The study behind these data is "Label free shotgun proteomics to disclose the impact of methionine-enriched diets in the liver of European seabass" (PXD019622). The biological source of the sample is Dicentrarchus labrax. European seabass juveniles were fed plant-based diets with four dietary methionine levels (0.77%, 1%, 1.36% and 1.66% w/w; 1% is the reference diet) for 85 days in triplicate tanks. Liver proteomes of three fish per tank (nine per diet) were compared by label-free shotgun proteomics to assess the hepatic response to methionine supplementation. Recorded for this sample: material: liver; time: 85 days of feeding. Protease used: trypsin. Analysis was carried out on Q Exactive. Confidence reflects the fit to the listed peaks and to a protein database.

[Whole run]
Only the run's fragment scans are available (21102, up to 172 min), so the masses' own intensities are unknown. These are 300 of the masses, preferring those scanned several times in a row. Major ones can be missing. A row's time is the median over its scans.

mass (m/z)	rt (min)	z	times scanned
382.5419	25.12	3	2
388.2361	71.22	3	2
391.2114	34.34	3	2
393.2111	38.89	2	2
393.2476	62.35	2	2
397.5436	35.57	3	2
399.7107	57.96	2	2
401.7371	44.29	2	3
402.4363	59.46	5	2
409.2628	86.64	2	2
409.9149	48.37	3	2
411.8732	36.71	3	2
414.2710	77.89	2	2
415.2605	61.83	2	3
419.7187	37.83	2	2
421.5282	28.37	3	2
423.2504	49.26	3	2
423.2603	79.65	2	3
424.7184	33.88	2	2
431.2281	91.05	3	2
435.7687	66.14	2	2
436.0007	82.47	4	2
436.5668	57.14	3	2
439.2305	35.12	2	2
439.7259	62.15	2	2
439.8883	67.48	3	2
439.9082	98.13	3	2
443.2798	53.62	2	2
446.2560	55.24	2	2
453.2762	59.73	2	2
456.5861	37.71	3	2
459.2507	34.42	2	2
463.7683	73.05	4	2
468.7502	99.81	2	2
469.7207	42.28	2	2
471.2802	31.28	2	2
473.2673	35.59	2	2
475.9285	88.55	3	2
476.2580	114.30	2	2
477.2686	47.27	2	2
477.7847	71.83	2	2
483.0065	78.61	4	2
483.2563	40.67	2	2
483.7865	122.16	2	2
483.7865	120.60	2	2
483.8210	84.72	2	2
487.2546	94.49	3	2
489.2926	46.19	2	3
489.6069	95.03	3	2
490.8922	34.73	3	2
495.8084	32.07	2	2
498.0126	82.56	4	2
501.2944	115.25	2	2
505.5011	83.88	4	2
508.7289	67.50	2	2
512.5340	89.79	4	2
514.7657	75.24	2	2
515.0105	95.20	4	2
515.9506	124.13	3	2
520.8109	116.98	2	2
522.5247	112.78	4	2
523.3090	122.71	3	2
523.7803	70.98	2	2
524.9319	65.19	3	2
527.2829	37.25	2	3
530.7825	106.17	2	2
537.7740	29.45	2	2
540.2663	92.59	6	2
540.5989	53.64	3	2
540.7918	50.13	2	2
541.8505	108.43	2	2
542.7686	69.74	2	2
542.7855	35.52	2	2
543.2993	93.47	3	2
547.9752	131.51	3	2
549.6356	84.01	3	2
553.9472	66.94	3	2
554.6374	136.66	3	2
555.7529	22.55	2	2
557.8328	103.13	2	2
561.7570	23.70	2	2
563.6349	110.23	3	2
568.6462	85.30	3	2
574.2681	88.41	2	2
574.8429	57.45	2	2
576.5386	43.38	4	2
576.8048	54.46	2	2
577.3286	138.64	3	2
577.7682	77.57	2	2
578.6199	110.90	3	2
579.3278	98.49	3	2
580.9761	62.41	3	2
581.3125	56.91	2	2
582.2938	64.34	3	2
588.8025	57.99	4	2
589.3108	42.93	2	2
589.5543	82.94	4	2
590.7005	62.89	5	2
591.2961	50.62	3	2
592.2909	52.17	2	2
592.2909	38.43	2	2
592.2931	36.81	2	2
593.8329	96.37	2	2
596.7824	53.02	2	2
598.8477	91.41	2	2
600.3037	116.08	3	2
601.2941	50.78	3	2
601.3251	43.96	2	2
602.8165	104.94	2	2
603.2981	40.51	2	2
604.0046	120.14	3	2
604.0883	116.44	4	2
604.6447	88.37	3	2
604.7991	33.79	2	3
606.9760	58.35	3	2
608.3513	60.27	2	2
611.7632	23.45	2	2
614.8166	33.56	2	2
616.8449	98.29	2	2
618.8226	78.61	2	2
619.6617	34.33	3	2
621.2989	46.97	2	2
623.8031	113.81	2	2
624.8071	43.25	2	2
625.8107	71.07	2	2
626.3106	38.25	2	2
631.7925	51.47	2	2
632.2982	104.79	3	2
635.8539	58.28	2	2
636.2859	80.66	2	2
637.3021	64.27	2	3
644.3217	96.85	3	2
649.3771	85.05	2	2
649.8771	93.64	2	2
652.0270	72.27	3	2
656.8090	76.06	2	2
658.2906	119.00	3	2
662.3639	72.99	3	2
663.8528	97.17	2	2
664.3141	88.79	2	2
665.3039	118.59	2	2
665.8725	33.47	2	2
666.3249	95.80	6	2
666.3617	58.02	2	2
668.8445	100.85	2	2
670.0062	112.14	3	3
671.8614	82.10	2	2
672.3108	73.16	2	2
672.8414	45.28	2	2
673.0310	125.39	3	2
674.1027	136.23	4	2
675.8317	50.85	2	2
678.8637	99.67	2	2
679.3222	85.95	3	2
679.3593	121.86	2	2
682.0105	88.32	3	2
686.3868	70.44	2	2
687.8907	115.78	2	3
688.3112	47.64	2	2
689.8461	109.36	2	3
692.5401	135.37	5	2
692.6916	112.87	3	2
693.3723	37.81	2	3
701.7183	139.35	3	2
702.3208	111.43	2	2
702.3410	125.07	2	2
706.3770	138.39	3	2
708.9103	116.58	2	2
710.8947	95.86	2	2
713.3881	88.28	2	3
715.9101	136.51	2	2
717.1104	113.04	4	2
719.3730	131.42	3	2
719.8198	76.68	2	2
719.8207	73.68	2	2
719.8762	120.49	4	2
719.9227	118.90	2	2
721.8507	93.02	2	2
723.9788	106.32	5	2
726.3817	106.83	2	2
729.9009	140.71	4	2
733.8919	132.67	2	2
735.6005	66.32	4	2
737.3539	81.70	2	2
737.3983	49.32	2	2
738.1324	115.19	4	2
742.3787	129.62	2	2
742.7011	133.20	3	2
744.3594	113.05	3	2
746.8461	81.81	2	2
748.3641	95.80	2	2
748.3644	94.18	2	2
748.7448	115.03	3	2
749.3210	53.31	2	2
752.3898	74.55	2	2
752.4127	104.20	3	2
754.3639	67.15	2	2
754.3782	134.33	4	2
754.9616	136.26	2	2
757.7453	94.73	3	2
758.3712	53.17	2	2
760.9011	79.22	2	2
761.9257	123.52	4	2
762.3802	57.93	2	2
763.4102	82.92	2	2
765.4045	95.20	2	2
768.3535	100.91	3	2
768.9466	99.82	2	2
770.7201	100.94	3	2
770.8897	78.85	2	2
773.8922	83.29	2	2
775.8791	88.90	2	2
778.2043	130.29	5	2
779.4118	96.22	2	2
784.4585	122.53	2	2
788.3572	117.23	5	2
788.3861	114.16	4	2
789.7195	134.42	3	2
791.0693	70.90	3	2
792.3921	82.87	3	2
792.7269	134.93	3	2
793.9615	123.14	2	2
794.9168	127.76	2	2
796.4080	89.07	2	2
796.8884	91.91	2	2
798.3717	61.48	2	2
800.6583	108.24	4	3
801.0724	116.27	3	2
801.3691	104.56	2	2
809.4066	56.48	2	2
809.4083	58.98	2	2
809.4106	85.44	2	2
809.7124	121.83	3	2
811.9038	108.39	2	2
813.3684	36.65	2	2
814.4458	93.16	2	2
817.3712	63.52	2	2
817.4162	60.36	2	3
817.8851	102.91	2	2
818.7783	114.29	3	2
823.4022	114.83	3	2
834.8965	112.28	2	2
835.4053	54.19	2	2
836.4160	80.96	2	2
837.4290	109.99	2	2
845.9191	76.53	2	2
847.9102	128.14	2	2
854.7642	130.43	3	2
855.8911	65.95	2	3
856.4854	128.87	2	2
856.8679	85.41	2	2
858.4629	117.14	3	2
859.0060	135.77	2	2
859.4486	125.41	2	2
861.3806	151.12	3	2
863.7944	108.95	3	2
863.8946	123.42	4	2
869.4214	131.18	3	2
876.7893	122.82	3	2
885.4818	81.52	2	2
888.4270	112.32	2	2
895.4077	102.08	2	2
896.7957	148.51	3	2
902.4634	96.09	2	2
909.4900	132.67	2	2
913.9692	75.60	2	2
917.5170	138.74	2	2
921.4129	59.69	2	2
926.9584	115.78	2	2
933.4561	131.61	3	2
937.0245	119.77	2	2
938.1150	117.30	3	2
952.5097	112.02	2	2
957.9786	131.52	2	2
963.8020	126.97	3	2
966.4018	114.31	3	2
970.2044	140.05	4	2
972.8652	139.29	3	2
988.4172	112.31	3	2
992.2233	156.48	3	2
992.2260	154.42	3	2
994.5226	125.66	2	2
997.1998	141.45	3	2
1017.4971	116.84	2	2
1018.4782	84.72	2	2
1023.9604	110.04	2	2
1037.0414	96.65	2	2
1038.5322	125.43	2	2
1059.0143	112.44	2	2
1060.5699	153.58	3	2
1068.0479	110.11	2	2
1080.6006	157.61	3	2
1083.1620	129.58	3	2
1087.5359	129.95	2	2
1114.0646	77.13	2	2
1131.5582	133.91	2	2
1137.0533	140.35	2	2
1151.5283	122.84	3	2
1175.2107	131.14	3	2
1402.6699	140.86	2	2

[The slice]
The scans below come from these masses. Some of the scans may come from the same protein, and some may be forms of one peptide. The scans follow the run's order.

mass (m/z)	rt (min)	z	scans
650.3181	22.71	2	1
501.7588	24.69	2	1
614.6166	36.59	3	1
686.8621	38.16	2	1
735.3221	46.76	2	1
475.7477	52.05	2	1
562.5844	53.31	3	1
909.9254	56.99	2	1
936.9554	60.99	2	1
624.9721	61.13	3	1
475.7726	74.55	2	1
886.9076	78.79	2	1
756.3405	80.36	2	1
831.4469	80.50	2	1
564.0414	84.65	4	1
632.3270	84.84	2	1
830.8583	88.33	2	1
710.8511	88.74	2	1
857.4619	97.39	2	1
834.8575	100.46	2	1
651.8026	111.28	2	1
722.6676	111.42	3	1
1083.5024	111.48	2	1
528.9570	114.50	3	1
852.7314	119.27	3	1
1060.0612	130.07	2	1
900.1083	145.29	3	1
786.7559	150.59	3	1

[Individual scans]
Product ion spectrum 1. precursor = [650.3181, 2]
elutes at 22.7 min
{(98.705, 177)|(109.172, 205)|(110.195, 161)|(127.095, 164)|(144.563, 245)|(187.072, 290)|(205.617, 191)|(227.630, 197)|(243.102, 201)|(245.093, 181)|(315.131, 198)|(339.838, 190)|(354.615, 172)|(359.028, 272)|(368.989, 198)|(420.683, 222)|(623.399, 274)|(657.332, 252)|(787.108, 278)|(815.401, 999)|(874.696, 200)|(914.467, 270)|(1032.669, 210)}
Suggested sequence: GEAGAVGTSGPSGPR
Estimated probability: 90%
Other candidates: none found
Peak labels: {"y7": 657.332, "y9": 815.401, "y10": 914.467, "b2": 187.072, "b4": 315.131}

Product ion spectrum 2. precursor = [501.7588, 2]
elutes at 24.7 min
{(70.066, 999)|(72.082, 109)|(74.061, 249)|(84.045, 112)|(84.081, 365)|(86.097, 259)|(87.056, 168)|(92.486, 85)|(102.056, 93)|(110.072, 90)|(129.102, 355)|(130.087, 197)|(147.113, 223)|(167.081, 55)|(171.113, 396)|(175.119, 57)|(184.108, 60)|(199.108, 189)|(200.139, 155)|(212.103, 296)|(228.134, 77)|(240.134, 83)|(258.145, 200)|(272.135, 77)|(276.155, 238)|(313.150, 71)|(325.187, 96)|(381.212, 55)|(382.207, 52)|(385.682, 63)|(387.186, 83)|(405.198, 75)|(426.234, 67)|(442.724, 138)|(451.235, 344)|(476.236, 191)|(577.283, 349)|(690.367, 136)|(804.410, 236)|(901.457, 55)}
Suggested sequence: TPNLTAEEK
Estimated probability: 99%
Other candidates: none found
Peak labels: {"y1": 147.113, "y2": 276.155, "y3": 405.198, "y4": 476.236, "y5": 577.283, "y6": 690.367, "y7": 804.410, "y8": 901.457, "y8²⁺": 451.235, "b2": 199.108, "b3": 313.150, "b4": 426.234, "y1-H2O": 129.102, "y1-NH3": 130.087, "y2-H2O": 258.145, "y3-H2O": 387.186, "y8-NH3²⁺": 442.724, "a1": 74.061, "a2": 171.113, "int PN-CO": 184.108, "int NL-CO": 200.139, "int PN": 212.103, "int NL": 228.134, "int PNL": 325.187, "imm. P": 70.066, "imm. E-H2O": 84.045, "imm. K-NH3": 84.081, "imm. L/I": 86.097, "imm. N": 87.056, "imm. E": 102.056}

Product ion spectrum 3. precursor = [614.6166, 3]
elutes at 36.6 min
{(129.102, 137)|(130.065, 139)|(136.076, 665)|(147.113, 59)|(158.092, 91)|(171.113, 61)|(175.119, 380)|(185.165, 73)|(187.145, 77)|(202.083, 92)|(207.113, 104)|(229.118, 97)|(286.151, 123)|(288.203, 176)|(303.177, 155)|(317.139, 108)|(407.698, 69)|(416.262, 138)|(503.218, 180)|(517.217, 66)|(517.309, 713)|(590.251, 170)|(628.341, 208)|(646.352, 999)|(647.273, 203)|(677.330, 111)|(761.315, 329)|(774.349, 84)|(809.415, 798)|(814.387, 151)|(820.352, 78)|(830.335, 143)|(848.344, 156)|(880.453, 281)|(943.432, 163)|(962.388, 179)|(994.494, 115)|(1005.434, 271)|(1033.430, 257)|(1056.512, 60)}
Suggested sequence: RC(+57.02)WSGNSNAYETIQR
Estimated probability: 99%
Other candidates: none found
Peak labels: {"y1": 175.119, "y2": 303.177, "y3": 416.262, "y4": 517.309, "y5": 646.352, "y6": 809.415, "y7": 880.453, "y8": 994.494, "b2": 317.139, "b3": 503.218, "b4": 590.251, "b5": 647.273, "b6": 761.315, "b7": 848.344, "b8": 962.388, "b9": 1033.430, "b9²⁺": 517.217, "y1-NH3": 158.092, "y2-NH3": 286.151, "y5-H2O": 628.341, "b7-H2O": 830.335, "a7": 820.352, "a9": 1005.434, "int NS": 202.083, "imm. Y": 136.076}

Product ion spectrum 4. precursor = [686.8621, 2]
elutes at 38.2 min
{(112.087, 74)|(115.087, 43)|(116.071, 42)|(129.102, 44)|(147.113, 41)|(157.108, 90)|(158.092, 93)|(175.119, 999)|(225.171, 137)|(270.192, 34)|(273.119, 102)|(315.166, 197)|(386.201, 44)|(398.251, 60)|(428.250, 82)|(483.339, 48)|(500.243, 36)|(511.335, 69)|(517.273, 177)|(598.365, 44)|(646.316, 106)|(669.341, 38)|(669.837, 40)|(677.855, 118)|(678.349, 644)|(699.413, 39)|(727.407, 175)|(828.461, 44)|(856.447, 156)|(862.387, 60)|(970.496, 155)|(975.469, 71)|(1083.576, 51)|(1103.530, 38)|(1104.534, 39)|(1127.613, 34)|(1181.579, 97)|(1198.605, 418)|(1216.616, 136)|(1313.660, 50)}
Suggested sequence: RLQLSEENLDR
Estimated probability: 99%
Other candidates: none found
Peak labels: {"y1": 175.119, "y4": 517.273, "y5": 646.316, "y7": 862.387, "y8": 975.469, "y9": 1103.530, "y10": 1216.616, "b2": 270.192, "b3": 398.251, "b4": 511.335, "b5": 598.365, "b6": 727.407, "b7": 856.447, "b8": 970.496, "b9": 1083.576, "b10": 1198.605, "y1-H2O": 157.108, "y1-NH3": 158.092, "y2-NH3": 273.119, "y3-NH3": 386.201, "y4-NH3": 500.243, "b10-NH3": 1181.579, "a4": 483.339, "a6": 699.413, "a7": 828.461, "precursor-H2O²⁺": 677.855, "precursor-NH3²⁺": 678.349, "imm. R-NH3": 112.087, "y9 iso1": 1104.534}

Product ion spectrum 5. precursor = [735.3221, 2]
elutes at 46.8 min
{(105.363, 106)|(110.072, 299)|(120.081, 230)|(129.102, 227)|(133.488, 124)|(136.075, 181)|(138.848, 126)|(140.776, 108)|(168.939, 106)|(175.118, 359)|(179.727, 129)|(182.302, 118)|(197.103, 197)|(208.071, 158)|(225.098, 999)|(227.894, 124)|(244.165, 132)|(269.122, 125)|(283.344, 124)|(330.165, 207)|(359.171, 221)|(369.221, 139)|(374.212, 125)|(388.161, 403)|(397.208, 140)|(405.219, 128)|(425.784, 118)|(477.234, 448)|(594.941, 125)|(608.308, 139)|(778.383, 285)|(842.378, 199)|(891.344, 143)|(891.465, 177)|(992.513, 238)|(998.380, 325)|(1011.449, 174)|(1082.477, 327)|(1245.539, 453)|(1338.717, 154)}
Suggested sequence: SHYANMWNQYR
Estimated probability: 90%
Other candidates: none found
Peak labels: {"y1": 175.118, "y7": 1011.449, "y8": 1082.477, "y9": 1245.539, "b2": 225.098, "b3": 388.161, "a2": 197.103, "imm. H": 110.072, "imm. Y": 136.075}

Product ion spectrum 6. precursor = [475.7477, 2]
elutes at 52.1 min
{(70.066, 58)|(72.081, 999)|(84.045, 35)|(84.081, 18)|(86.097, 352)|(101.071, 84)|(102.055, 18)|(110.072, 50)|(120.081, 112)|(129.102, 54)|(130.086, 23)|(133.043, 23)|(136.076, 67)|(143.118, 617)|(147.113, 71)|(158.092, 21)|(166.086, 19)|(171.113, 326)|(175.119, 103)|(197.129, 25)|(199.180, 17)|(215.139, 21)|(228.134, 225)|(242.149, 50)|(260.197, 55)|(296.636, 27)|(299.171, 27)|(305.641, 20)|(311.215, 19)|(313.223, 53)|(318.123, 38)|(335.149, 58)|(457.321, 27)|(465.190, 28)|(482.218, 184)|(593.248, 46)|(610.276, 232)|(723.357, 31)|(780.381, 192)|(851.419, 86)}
Suggested sequence: VAGLQFC(+57.02)R
Estimated probability: 99%
Other candidates: none found
Peak labels: {"y1": 175.119, "y2": 335.149, "y3": 482.218, "y4": 610.276, "y4²⁺": 305.641, "y5": 723.357, "y6": 780.381, "y7": 851.419, "b2": 171.113, "b3": 228.134, "y1-NH3": 158.092, "y2-NH3": 318.123, "y3-NH3": 465.190, "y4-NH3": 593.248, "a2": 143.118, "int LQ": 242.149, "int GLQ": 299.171, "imm. V": 72.081, "imm. Q-NH3": 84.045, "imm. L/I": 86.097, "imm. Q": 101.071, "imm. F": 120.081, "imm. C(cam)": 133.043}

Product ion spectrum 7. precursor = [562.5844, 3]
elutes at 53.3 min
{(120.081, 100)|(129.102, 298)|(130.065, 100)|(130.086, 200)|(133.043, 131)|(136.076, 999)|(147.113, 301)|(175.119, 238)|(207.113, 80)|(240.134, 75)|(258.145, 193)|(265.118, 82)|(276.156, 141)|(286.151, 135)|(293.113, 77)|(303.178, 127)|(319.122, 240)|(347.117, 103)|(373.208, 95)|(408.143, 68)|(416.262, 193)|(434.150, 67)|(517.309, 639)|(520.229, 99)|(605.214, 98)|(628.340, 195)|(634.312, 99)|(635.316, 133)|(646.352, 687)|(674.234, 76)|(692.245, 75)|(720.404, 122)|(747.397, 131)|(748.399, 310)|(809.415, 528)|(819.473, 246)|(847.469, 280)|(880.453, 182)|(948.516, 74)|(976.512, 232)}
Relative to scan 3, this peptide measures about 156.10 Da lighter. Shared peaks include that scan's y1, y2, y3, y4, y5, y6 and y7. Moved by the same mass: that scan's b3 to 347.117 (b2 here), b4 to 434.150 (b3 here), b6 to 605.214 (b5 here), b7 to 692.245 (b6 here).
Suggested sequence: C(+57.02)WSGNSNAYETIQR
Estimated probability: 99%
Other candidates: none found
Peak labels: {"y1": 175.119, "y2": 303.178, "y3": 416.262, "y4": 517.309, "y5": 646.352, "y6": 809.415, "y7": 880.453, "b2": 347.117, "b3": 434.150, "b5": 605.214, "b6": 692.245, "y2-NH3": 286.151, "y5-H2O": 628.340, "b6-H2O": 674.234, "a1": 133.043, "a2": 319.122, "int YE-CO": 265.118, "int YE": 293.113, "imm. Y": 136.076}

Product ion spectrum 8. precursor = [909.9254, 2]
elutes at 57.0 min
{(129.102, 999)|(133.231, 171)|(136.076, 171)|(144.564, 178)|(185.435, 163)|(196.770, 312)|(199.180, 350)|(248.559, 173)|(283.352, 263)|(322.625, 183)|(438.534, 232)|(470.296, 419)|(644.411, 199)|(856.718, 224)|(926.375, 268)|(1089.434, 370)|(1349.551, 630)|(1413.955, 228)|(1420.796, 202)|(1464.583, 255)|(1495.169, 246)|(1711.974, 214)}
Suggested sequence: IIKDPYYGSDEDFEK
Estimated probability: 90%
Other candidates: none found
Peak labels: {"y8": 926.375, "y9": 1089.434, "y11": 1349.551, "y12": 1464.583, "b4": 470.296, "y1-H2O": 129.102, "a2": 199.180, "imm. Y": 136.076}

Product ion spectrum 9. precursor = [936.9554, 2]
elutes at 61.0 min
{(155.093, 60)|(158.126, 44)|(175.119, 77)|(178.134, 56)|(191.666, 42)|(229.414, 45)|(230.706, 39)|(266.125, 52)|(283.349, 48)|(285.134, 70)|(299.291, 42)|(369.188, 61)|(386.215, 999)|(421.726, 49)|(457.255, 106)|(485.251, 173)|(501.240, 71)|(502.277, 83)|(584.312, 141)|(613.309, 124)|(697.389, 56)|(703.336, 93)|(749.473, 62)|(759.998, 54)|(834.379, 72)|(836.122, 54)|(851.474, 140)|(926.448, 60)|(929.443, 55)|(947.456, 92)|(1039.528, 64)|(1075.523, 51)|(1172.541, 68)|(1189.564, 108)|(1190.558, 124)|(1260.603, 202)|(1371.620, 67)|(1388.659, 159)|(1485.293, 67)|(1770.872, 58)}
Suggested sequence: LSFHQANQLMTTDPNR
Estimated probability: 99%
Other candidates: none found
Peak labels: {"y1": 175.119, "y3": 386.215, "y4": 501.240, "y6": 703.336, "y7": 834.379, "y8": 947.456, "y9": 1075.523, "y10": 1189.564, "y11": 1260.603, "y12": 1388.659, "b4": 485.251, "b5": 613.309, "b8": 926.448, "b9": 1039.528, "y3-NH3": 369.188, "y8-H2O": 929.443, "y10-NH3": 1172.541, "y12-NH3": 1371.620, "a4": 457.255, "int HQ": 266.125, "int FH": 285.134, "y10 iso1": 1190.558}

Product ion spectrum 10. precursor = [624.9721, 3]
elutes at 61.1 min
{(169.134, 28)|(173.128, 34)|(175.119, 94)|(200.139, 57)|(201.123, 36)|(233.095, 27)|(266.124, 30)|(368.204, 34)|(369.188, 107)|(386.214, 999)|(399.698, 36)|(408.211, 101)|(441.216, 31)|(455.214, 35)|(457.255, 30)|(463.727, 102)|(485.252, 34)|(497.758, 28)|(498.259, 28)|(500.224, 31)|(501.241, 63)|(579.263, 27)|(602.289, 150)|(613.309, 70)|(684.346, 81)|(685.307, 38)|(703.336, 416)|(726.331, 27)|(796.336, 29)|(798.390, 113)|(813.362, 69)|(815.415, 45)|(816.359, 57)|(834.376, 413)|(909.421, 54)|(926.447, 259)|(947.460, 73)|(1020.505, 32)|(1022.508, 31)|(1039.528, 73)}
The same neutral mass as scan 9, in a different charge state and at about the same time. Shared peaks include that scan's b8, b9, y1, y3, y4, y6, y7 and y8.
Suggested sequence: LSFHQANQLMTTDPNR
Estimated probability: 99%
Other candidates: none found
Peak labels: {"y1": 175.119, "y3": 386.214, "y4": 501.241, "y5": 602.289, "y6": 703.336, "y7": 834.376, "y8": 947.460, "b2": 201.123, "b4": 485.252, "b5": 613.309, "b6": 684.346, "b7": 798.390, "b7²⁺": 399.698, "b8": 926.447, "b8²⁺": 463.727, "b9": 1039.528, "y3-H2O": 368.204, "y3-NH3": 369.188, "y7-H2O": 816.359, "b8-NH3": 909.421, "b8-NH3²⁺": 455.214, "b9-NH3": 1022.508, "a2": 173.128, "a4": 457.255, "int MT": 233.095, "int HQ": 266.124, "int SFHQ": 500.224}

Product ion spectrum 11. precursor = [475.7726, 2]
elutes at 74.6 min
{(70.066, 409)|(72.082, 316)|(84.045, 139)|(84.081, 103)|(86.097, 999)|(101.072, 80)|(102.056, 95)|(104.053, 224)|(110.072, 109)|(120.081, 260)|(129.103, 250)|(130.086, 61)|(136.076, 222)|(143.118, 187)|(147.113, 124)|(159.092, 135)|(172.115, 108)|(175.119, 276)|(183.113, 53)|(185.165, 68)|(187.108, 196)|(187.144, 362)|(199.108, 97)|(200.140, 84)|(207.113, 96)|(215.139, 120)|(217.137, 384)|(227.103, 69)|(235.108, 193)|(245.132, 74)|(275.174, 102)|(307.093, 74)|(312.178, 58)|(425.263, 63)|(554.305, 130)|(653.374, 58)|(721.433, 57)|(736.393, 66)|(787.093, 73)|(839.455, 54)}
Suggested sequence: none found

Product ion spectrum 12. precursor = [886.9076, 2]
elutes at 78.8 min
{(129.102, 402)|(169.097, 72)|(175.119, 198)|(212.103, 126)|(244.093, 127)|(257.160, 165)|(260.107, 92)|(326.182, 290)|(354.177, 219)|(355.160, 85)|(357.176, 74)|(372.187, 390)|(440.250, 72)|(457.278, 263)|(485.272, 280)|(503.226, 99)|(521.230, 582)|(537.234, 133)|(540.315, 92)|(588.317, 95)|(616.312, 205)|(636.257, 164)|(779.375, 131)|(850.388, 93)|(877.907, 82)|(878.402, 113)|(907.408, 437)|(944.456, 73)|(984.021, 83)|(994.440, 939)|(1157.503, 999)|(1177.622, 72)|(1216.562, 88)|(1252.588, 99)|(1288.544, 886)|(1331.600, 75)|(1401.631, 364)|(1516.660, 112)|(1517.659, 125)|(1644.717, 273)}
Suggested sequence: KGADIMYSGTIDC(+57.02)WR
Estimated probability: 99%
Other candidates: none found
Peak labels: {"y1": 175.119, "y3": 521.230, "y4": 636.257, "y6": 850.388, "y7": 907.408, "y8": 994.440, "y9": 1157.503, "y10": 1288.544, "y11": 1401.631, "y12": 1516.660, "y14": 1644.717, "b3": 257.160, "b4": 372.187, "b5": 485.272, "b6": 616.312, "b7": 779.375, "b12": 1252.588, "b2-NH3": 169.097, "b4-H2O": 354.177, "b4-NH3": 355.160, "a5": 457.278, "a6": 588.317, "precursor-H2O²⁺": 877.907, "precursor-NH3²⁺": 878.402, "int GAD": 244.093, "int GADI": 357.176, "y12 iso1": 1517.659}

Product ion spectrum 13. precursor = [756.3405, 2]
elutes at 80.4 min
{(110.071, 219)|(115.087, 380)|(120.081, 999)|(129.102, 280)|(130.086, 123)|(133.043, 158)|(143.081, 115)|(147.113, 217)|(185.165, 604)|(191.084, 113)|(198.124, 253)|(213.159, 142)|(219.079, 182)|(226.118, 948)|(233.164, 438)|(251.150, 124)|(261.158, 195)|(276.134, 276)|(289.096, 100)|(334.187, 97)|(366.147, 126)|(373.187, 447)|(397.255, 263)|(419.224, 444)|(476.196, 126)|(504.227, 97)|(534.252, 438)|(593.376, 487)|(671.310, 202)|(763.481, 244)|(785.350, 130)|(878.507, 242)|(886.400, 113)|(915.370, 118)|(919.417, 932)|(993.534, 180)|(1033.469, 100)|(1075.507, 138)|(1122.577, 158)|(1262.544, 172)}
Suggested sequence: SMFAGVPSMGESSPK
Estimated probability: 35%
Other candidates: QFMSWLQDVDDK [20%]
More than one sequence is compatible with the scan.
Peak labels (first sequence): {"y1": 147.113, "y9": 919.417, "y11": 1075.507, "b2": 219.079, "b3": 366.147, "y1-H2O": 129.102, "y1-NH3": 130.086, "b5-H2O": 476.196, "a2": 191.084, "int FAG": 276.134, "imm. F": 120.081}

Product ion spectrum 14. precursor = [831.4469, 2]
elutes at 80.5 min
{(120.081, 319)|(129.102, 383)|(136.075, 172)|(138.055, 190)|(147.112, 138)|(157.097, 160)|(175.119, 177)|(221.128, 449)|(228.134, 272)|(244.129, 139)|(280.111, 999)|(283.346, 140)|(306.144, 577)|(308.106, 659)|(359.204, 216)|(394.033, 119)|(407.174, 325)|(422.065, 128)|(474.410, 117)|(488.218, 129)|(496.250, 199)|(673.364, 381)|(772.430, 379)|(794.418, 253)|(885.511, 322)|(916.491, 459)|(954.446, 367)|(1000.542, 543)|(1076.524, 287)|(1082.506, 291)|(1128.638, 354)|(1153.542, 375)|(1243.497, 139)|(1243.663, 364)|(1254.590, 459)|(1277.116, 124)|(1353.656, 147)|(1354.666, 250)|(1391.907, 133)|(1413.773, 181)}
Suggested sequence: TFGLDKDLVTNVSPR
Estimated probability: 99%
Other candidates: none found
Peak labels: {"y1": 175.119, "y3": 359.204, "y6": 673.364, "y7": 772.430, "y8": 885.511, "y9": 1000.542, "y10": 1128.638, "y11": 1243.663, "y13": 1413.773, "b3": 306.144, "a2": 221.128, "imm. F": 120.081}

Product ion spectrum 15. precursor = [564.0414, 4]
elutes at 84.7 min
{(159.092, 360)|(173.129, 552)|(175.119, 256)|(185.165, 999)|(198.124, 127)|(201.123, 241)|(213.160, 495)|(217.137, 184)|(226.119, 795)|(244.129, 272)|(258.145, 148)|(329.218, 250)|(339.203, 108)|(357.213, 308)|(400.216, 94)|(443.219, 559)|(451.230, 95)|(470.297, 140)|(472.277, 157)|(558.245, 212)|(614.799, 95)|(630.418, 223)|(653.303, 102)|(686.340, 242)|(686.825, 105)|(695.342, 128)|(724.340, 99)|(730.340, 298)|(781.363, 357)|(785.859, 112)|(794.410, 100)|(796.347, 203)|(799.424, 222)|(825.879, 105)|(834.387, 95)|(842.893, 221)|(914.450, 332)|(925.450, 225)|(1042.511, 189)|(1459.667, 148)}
Suggested sequence: VIVSGLPQSGSWQDLKDHMR
Estimated probability: 99%
Other candidates: none found
Peak labels: {"y1": 175.119, "y3": 443.219, "y4": 558.245, "y5": 686.340, "y6": 799.424, "y6²⁺": 400.216, "y7": 914.450, "y8": 1042.511, "y9²⁺": 614.799, "y11²⁺": 686.825, "y12": 1459.667, "y12²⁺": 730.340, "y14²⁺": 842.893, "b2": 213.160, "y13-NH3²⁺": 785.859, "y14-NH3²⁺": 834.387, "a2": 185.165, "int PQ-CO": 198.124, "int PQ": 226.119, "int KD": 244.129, "int SGL": 258.145, "int LPQ": 339.203, "int DLK": 357.213, "imm. W": 159.092}
Probably co-isolated: HEAIETDIGAYWER/3 at m/z 563.93, with b4 451.230, y4 653.303, y5 724.340, y6 781.363, b7 796.347

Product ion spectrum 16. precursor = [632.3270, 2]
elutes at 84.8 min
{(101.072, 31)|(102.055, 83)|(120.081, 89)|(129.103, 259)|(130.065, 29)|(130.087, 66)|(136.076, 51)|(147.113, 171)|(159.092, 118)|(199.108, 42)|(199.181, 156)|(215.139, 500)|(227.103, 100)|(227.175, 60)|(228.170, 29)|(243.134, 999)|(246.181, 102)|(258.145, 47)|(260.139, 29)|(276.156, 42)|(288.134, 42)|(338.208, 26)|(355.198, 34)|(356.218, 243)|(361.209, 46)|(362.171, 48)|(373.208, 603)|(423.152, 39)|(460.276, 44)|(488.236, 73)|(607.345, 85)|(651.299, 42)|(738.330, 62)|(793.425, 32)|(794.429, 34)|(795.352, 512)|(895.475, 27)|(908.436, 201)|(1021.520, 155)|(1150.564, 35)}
Suggested sequence: IELLGSYDPEK
Estimated probability: 99%
Other candidates: none found
Peak labels: {"y1": 147.113, "y2": 276.156, "y3": 373.208, "y4": 488.236, "y5": 651.299, "y6": 738.330, "y7": 795.352, "y8": 908.436, "y9": 1021.520, "y10": 1150.564, "b2": 243.134, "b3": 356.218, "y1-H2O": 129.103, "y1-NH3": 130.087, "y2-H2O": 258.145, "y3-H2O": 355.198, "b3-H2O": 338.208, "a2": 215.139, "int PE-CO": 199.108, "int LL-CO": 199.181, "int PE": 227.103, "int LL": 227.175, "int GSYD": 423.152, "imm. E": 102.055, "imm. Y": 136.076}

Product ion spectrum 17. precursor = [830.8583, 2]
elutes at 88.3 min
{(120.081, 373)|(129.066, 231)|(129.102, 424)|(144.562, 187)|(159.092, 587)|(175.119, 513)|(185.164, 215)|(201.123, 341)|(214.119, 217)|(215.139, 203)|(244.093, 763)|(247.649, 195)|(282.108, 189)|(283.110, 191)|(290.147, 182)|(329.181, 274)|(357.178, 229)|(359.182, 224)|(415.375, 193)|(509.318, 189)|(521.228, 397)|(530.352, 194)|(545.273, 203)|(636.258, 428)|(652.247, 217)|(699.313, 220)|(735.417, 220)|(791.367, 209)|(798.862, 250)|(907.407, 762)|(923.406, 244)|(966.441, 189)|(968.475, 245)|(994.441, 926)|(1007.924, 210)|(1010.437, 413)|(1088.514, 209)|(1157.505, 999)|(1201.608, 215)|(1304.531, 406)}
Compared with scan 12, this peptide measures about 112.10 Da lighter. The peaks in common include that scan's y1, y3, y4, y7, y8 and y9.
Suggested sequence: GADIM(+15.99)YSGTIDC(+57.02)WR
Estimated probability: 99%
Other candidates: none found
Peak labels: {"y1": 175.119, "y3": 521.228, "y4": 636.258, "y7": 907.407, "y8": 994.441, "y9": 1157.505, "y10": 1304.531, "b2": 129.066, "b3": 244.093, "b4": 357.178, "a4": 329.181, "precursor-CH4SO²⁺": 798.862, "int TI": 215.139, "imm. W": 159.092}

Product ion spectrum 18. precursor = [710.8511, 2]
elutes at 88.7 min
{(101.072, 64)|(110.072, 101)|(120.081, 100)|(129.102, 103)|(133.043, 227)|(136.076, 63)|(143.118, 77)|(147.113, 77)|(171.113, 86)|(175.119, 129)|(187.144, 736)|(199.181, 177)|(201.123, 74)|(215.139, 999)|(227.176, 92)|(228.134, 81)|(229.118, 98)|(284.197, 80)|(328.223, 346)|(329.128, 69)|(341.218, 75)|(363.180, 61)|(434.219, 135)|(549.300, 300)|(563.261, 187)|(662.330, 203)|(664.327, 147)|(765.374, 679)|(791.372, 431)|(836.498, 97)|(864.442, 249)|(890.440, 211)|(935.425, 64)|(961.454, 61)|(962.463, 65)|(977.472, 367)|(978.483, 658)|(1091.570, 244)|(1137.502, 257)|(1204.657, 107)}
Suggested sequence: LGIC(+57.02)SVEVEAMGR
Estimated probability: 99%
Other candidates: none found
Peak labels: {"y1": 175.119, "y3": 363.180, "y4": 434.219, "y5": 563.261, "y6": 662.330, "y7": 791.372, "y8": 890.440, "y9": 977.472, "y10": 1137.502, "b2": 171.113, "b3": 284.197, "a2": 143.118, "imm. C(cam)": 133.043}
Probably co-isolated: TLLLNVTDSSSIR/2 at m/z 709.90, with b2 215.139, b3 328.223, y5 549.300, y6 664.327, y7 765.374, y8 864.442, y9 978.483, y10 1091.570, y11 1204.657

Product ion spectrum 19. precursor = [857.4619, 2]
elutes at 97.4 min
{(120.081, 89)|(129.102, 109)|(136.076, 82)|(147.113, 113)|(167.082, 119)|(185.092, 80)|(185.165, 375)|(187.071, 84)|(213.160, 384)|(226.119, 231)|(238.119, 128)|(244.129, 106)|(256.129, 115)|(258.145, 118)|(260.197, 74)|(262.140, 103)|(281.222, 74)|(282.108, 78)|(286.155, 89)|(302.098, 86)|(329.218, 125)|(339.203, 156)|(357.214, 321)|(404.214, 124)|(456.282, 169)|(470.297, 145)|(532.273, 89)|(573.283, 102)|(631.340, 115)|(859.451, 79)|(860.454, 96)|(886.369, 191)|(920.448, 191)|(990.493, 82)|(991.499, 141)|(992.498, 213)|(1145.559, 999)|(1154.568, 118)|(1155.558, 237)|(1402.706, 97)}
Relative to scan 15, the neutral mass is about 539.23 Da lighter. Recurring here: that scan's b2. Shifted by that mass, divided by the ion's charge: that scan's y5 to 147.113 (y1 here), y6 to 260.197 (y2 here), y12 to 920.448 (y8 here), y14²⁺ to 573.283 (y10²⁺ here).
Suggested sequence: VIVSGLPQSGSWQDLK
Estimated probability: 90%
Other candidates: none found
Peak labels: {"y1": 147.113, "y2": 260.197, "y8": 920.448, "y10": 1145.559, "y10²⁺": 573.283, "y13": 1402.706, "b2": 213.160, "b5": 456.282, "y1-H2O": 129.102, "y3-H2O": 357.214, "a2": 185.165, "int PQ": 226.119, "int VSG": 244.129, "int SGL": 258.145, "int LPQ": 339.203}

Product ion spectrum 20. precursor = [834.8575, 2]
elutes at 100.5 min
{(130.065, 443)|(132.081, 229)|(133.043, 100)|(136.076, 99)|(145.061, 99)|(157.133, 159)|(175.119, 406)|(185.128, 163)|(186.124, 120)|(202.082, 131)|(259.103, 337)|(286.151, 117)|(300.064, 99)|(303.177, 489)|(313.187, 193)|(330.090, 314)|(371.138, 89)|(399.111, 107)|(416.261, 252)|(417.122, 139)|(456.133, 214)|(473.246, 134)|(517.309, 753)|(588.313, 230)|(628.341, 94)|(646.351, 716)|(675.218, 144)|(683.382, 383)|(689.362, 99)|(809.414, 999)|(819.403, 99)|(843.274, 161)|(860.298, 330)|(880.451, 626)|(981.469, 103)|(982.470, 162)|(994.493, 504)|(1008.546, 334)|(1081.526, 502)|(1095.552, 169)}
Against scan 7, the neutral mass is about 17.03 Da lighter. Shared peaks include that scan's y1, y2, y3, y4, y5, y6 and y7. Moved by the same mass: scan 7's b2 to 330.090, b3 to 417.122, b6 to 675.218.
Suggested sequence: C(+39.99)WSGNSNAYETIQR
Estimated probability: 75%
Other candidates: none found
Peak labels: {"y1": 175.119, "y2": 303.177, "y3": 416.261, "y4": 517.309, "y5": 646.351, "y6": 809.414, "y7": 880.451, "y8": 994.493, "y9": 1081.526, "b2": 330.090, "b3": 417.122, "b6": 675.218, "b8": 860.298, "y2-NH3": 286.151, "y5-H2O": 628.341, "b3-H2O": 399.111, "b4-H2O": 456.133, "b8-NH3": 843.274, "int SG": 145.061, "int NS": 202.082, "int SGN": 259.103, "imm. Y": 136.076}

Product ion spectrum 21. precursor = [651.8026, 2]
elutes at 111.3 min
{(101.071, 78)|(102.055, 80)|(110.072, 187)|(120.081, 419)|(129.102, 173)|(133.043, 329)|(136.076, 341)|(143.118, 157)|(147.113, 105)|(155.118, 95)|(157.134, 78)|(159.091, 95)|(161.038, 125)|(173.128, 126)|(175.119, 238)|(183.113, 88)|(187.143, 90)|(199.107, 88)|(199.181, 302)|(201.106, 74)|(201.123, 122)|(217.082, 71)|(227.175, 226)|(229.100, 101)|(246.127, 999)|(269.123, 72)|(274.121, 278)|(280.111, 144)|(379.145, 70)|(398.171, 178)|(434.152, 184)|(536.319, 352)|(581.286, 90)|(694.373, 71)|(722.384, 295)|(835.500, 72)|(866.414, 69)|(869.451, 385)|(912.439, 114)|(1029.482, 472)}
Suggested sequence: C(+57.02)LC(+57.02)FADTFLR
Estimated probability: 99%
Other candidates: none found
Peak labels: {"y1": 175.119, "y4": 536.319, "y6": 722.384, "y7": 869.451, "y8": 1029.482, "b2": 274.121, "b3": 434.152, "a1": 133.043, "a2": 246.127, "int DT": 217.082, "int C(+57.02)FA": 379.145, "imm. F": 120.081}

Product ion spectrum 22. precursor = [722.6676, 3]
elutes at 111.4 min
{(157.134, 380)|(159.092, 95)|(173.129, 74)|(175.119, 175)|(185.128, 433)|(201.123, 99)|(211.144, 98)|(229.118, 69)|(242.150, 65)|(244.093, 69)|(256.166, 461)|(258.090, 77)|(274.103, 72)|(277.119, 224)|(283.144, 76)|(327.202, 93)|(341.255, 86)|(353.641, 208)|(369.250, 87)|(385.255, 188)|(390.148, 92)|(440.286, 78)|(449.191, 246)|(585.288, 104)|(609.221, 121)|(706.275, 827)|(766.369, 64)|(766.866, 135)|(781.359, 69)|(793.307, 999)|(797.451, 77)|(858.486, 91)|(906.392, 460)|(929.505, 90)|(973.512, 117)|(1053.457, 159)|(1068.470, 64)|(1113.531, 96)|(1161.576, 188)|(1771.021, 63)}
Suggested sequence: AIAIASDLDDQFISPC(+57.02)GGC(+57.02)R
Estimated probability: 99%
Other candidates: none found
Peak labels: {"y1": 175.119, "y4": 449.191, "y5": 609.221, "y6": 706.275, "y6²⁺": 353.641, "y7": 793.307, "y8": 906.392, "y9": 1053.457, "b2": 185.128, "b3": 256.166, "b4": 369.250, "b5": 440.286, "b11": 1113.531, "a2": 157.134, "a4": 341.255, "int IS-CO": 173.129, "int IS": 201.123, "int DL": 229.118, "int DQ": 244.093, "int PC(+57.02)": 258.090, "int ASD": 274.103}
Probably co-isolated: LGIGMDTC(+57.02)VIPLR/2 at m/z 722.89, with y3 385.255, y7 858.486, y8 973.512, y10 1161.576

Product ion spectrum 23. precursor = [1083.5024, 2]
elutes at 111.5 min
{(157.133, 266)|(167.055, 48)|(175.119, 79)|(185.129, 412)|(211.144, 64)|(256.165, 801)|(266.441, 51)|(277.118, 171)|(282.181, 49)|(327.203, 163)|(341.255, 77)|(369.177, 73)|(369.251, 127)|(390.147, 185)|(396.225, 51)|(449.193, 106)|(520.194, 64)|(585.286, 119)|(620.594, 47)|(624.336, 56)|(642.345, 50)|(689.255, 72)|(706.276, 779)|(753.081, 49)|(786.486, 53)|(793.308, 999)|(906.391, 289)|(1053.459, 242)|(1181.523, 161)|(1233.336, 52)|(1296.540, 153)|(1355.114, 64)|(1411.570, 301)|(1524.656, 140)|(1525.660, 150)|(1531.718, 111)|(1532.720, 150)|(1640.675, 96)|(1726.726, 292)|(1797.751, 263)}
The same neutral mass as scan 22, in a different charge state and at about the same time. The peaks in common include that scan's b3, b4, y1, y4, y6, y7, y8 and y9.
Suggested sequence: AIAIASDLDDQFISPC(+57.02)GGC(+57.02)R
Estimated probability: 99%
Other candidates: none found
Peak labels: {"y1": 175.119, "y4": 449.193, "y6": 706.276, "y7": 793.308, "y8": 906.391, "y9": 1053.459, "y10": 1181.523, "y11": 1296.540, "y12": 1411.570, "y13": 1524.656, "y15": 1726.726, "y16": 1797.751, "b2": 185.129, "b3": 256.165, "b4": 369.251, "b7": 642.345, "y6-NH3": 689.255, "b7-H2O": 624.336, "a2": 157.133, "a4": 341.255, "y13 iso1": 1525.660}

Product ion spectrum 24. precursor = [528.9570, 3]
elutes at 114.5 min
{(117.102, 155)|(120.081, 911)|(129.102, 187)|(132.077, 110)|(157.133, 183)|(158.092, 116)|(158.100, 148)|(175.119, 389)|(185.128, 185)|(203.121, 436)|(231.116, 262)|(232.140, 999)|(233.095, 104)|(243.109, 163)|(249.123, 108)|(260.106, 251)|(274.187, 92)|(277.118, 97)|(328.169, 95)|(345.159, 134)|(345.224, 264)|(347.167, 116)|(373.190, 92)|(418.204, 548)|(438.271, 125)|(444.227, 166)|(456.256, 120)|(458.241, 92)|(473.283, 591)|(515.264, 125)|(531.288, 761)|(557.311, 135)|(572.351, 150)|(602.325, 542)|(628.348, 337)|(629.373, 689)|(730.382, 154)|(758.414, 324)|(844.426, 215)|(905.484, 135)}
Suggested sequence: VC(+57.02)IALAINQAIADGR
Estimated probability: 99%
Other candidates: none found
Peak labels: {"y1": 175.119, "y2": 232.140, "y3": 347.167, "y4": 418.204, "y5": 531.288, "y6": 602.325, "y7": 730.382, "y8": 844.426, "b2": 260.106, "b3": 373.190, "b4": 444.227, "b5": 557.311, "b6": 628.348, "y1-NH3": 158.092, "int IA-CO": 157.133, "int IA": 185.128, "int NQ": 243.109, "int C(+57.02)IA": 345.159, "int C(+57.02)IAL": 458.241}

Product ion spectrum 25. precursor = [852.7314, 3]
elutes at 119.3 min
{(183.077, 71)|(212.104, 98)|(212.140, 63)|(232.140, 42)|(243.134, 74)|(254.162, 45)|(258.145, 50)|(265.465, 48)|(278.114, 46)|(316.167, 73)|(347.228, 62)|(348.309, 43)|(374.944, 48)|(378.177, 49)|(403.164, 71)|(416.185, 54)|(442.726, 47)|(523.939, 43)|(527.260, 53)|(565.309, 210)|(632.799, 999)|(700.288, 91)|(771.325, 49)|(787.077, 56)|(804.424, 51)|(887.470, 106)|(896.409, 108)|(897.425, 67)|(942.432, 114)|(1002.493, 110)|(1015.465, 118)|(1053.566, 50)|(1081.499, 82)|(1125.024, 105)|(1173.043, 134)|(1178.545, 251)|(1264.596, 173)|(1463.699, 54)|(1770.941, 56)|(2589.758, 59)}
Suggested sequence: GGPPFAFVQFEDPRDSEDAVYGR
Estimated probability: 90%
Other candidates: none found
Peak labels: {"y2": 232.140, "y5": 565.309, "y8": 896.409, "y11": 1264.596, "y11²⁺": 632.799, "y17²⁺": 1015.465, "y20²⁺": 1173.043, "b3": 212.104, "b6": 527.260, "b20²⁺": 1081.499, "y3-NH3": 378.177, "int PR": 254.162, "int PFA": 316.167, "int PRDSED": 700.288}

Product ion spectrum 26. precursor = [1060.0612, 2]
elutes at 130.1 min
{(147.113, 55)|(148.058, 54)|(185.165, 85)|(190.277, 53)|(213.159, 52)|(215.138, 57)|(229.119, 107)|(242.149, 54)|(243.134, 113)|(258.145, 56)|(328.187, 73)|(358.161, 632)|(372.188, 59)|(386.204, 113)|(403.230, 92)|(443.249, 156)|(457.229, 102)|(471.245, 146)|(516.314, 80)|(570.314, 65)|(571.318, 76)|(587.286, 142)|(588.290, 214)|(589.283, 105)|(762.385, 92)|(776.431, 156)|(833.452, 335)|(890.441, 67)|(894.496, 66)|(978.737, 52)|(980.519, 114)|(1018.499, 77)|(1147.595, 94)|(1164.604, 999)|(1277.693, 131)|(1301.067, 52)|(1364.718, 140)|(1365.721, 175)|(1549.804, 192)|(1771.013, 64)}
Suggested sequence: LEDLVGQSLPSFGPYLQQK
Estimated probability: 99%
Other candidates: none found
Peak labels: {"y1": 147.113, "y3": 403.230, "y4": 516.314, "y6": 776.431, "y7": 833.452, "y8": 980.519, "y10": 1164.604, "y11": 1277.693, "y12": 1364.718, "y14": 1549.804, "b2": 243.134, "b3": 358.161, "b4": 471.245, "b5": 570.314, "y2-NH3": 258.145, "y3-NH3": 386.204, "a2": 215.138, "a4": 443.249, "int LV-CO": 185.165, "int LV": 213.159, "int DL": 229.119, "int LQ": 242.149, "int DLV": 328.187, "int VGQS": 372.188, "int EDLV": 457.229, "y12 iso1": 1365.721}

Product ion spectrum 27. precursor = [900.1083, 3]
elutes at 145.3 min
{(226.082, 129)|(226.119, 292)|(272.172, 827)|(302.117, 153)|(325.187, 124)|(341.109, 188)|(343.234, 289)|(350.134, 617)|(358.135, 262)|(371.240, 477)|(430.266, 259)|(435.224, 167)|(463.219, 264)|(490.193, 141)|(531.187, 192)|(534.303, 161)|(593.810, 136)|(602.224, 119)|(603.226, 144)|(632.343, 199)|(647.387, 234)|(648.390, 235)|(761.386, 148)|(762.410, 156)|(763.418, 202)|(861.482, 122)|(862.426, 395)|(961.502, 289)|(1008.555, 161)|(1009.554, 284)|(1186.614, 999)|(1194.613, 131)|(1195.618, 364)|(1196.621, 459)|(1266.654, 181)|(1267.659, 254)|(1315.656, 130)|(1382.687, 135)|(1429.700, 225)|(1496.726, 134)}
Suggested sequence: ADYIISAFGSMLNEPQVTEAMSPVK
Estimated probability: 90%
Other candidates: none found
Peak labels: {"y3": 343.234, "y4": 430.266, "y6": 632.343, "y7": 761.386, "y8": 862.426, "y9": 961.502, "y11": 1186.614, "y11²⁺": 593.810, "y12": 1315.656, "y13": 1429.700, "b3": 350.134, "b4": 463.219, "a4": 435.224, "int PQV": 325.187}

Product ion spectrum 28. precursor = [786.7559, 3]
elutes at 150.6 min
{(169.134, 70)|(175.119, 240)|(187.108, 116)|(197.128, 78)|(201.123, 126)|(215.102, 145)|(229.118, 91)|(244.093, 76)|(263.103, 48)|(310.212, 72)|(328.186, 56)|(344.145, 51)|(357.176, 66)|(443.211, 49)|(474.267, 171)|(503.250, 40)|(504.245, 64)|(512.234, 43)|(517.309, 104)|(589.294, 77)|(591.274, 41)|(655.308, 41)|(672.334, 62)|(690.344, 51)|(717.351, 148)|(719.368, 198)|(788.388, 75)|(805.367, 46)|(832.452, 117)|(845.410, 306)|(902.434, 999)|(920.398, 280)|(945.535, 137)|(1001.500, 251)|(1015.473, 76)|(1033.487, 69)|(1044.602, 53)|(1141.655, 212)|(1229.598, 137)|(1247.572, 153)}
Suggested sequence: DVVETALDIGGFPVLLSDTAGLR
Estimated probability: 90%
Other candidates: none found
Peak labels: {"y1": 175.119, "y5": 517.309, "y7": 719.368, "y8": 832.452, "y9": 945.535, "y10": 1044.602, "y11": 1141.655, "b2": 215.102, "b4": 443.211, "a2": 187.108, "int PVL": 310.212, "int VVE": 328.186}

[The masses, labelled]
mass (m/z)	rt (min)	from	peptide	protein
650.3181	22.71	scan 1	GEAGAVGTSGPSGPR	COL1A3
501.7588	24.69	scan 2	TPNLTAEEK	Urocanate hydratase (A0A8C4FDF0)
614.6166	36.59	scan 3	RC(+57.02)WSGNSNAYETIQR	Urocanate hydratase (A0A8C4FDF0)
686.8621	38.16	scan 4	RLQLSEENLDR	Tropomyosin alpha-3 chain (A0A8P4G915)
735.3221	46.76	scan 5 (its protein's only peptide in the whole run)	SHYANMWNQYR	perp (rests on one peptide)
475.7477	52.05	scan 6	VAGLQFC(+57.02)R	dpydb
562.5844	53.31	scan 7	C(+57.02)WSGNSNAYETIQR	Urocanate hydratase (A0A8C4FDF0)
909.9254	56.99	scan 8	IIKDPYYGSDEDFEK	acp1
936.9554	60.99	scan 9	LSFHQANQLMTTDPNR	Urocanate hydratase (A0A8C4FDF0)
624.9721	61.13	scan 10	LSFHQANQLMTTDPNR	Urocanate hydratase (A0A8C4FDF0)
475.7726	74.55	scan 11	not assigned	-
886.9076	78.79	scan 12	KGADIMYSGTIDC(+57.02)WR	si:dkey-251i10.1
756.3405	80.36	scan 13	SMFAGVPSMGESSPK (only a guess)	surf4, if the peptide is right
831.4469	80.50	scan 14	TFGLDKDLVTNVSPR	dpydb
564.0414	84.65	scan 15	VIVSGLPQSGSWQDLKDHMR	Splicing factor, arginine/serine-rich 1 (A0A8C4ICC4)
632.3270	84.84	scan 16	IELLGSYDPEK	acp1
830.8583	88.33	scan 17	GADIM(+15.99)YSGTIDC(+57.02)WR	si:dkey-251i10.1
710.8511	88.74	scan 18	LGIC(+57.02)SVEVEAMGR	beta-N-acetylhexosaminidase (A0A8C4DY28)
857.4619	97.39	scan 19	VIVSGLPQSGSWQDLK	Splicing factor, arginine/serine-rich 1 (A0A8C4ICC4)
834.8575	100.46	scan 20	C(+39.99)WSGNSNAYETIQR (uncertain)	Urocanate hydratase (A0A8C4FDF0), if the peptide is right
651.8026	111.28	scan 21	C(+57.02)LC(+57.02)FADTFLR	llgl1
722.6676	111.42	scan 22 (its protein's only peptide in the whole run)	AIAIASDLDDQFISPC(+57.02)GGC(+57.02)R	CDD (rests on one peptide)
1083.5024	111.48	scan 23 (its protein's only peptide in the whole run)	AIAIASDLDDQFISPC(+57.02)GGC(+57.02)R	CDD (rests on one peptide)
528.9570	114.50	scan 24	VC(+57.02)IALAINQAIADGR	Urocanate hydratase (A0A8C4FDF0)
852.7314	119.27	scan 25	GGPPFAFVQFEDPRDSEDAVYGR	a variant or close relative of Splicing factor, arginine/serine-rich 1 (A0A8C4ICC4)
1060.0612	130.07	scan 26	LEDLVGQSLPSFGPYLQQK	dpydb
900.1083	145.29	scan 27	ADYIISAFGSMLNEPQVTEAMSPVK	dpydb
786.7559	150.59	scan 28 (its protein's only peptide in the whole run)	DVVETALDIGGFPVLLSDTAGLR	gtpbp3 (rests on one peptide)

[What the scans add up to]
- Scans 2, 3, 7, 9, 10 and 24: 5 peptides of Urocanate hydratase (A0A8C4FDF0). These scans cover residues 165-173, 491-506, 651-665 and 765-779 of its 807 residues. Scan 20 may belong here too.
- Scans 6, 14, 26 and 27: 4 peptides of Dihydropyrimidine dehydrogenase [NADP(+)] (dpydb, A0A8C4DAH5). These scans cover residues 400-407, 428-452, 572-586 and 864-882 of its 1025 residues.
- Scans 8 and 16: 2 peptides of Low molecular weight phosphotyrosine protein phosphatase (acp1, A0A8C4GS13). These scans cover residues 152-162 and 165-179 of its 196 residues.
- Scans 12 and 17: 2 peptides of ADP/ATP translocase (si:dkey-251i10.1, A0A8P4FVG4). These scans cover residues 247-261 of its 300 residues.
- Scans 15, 19 and 25: 3 peptides of Splicing factor, arginine/serine-rich 1 (A0A8C4ICC4) or of its close relatives.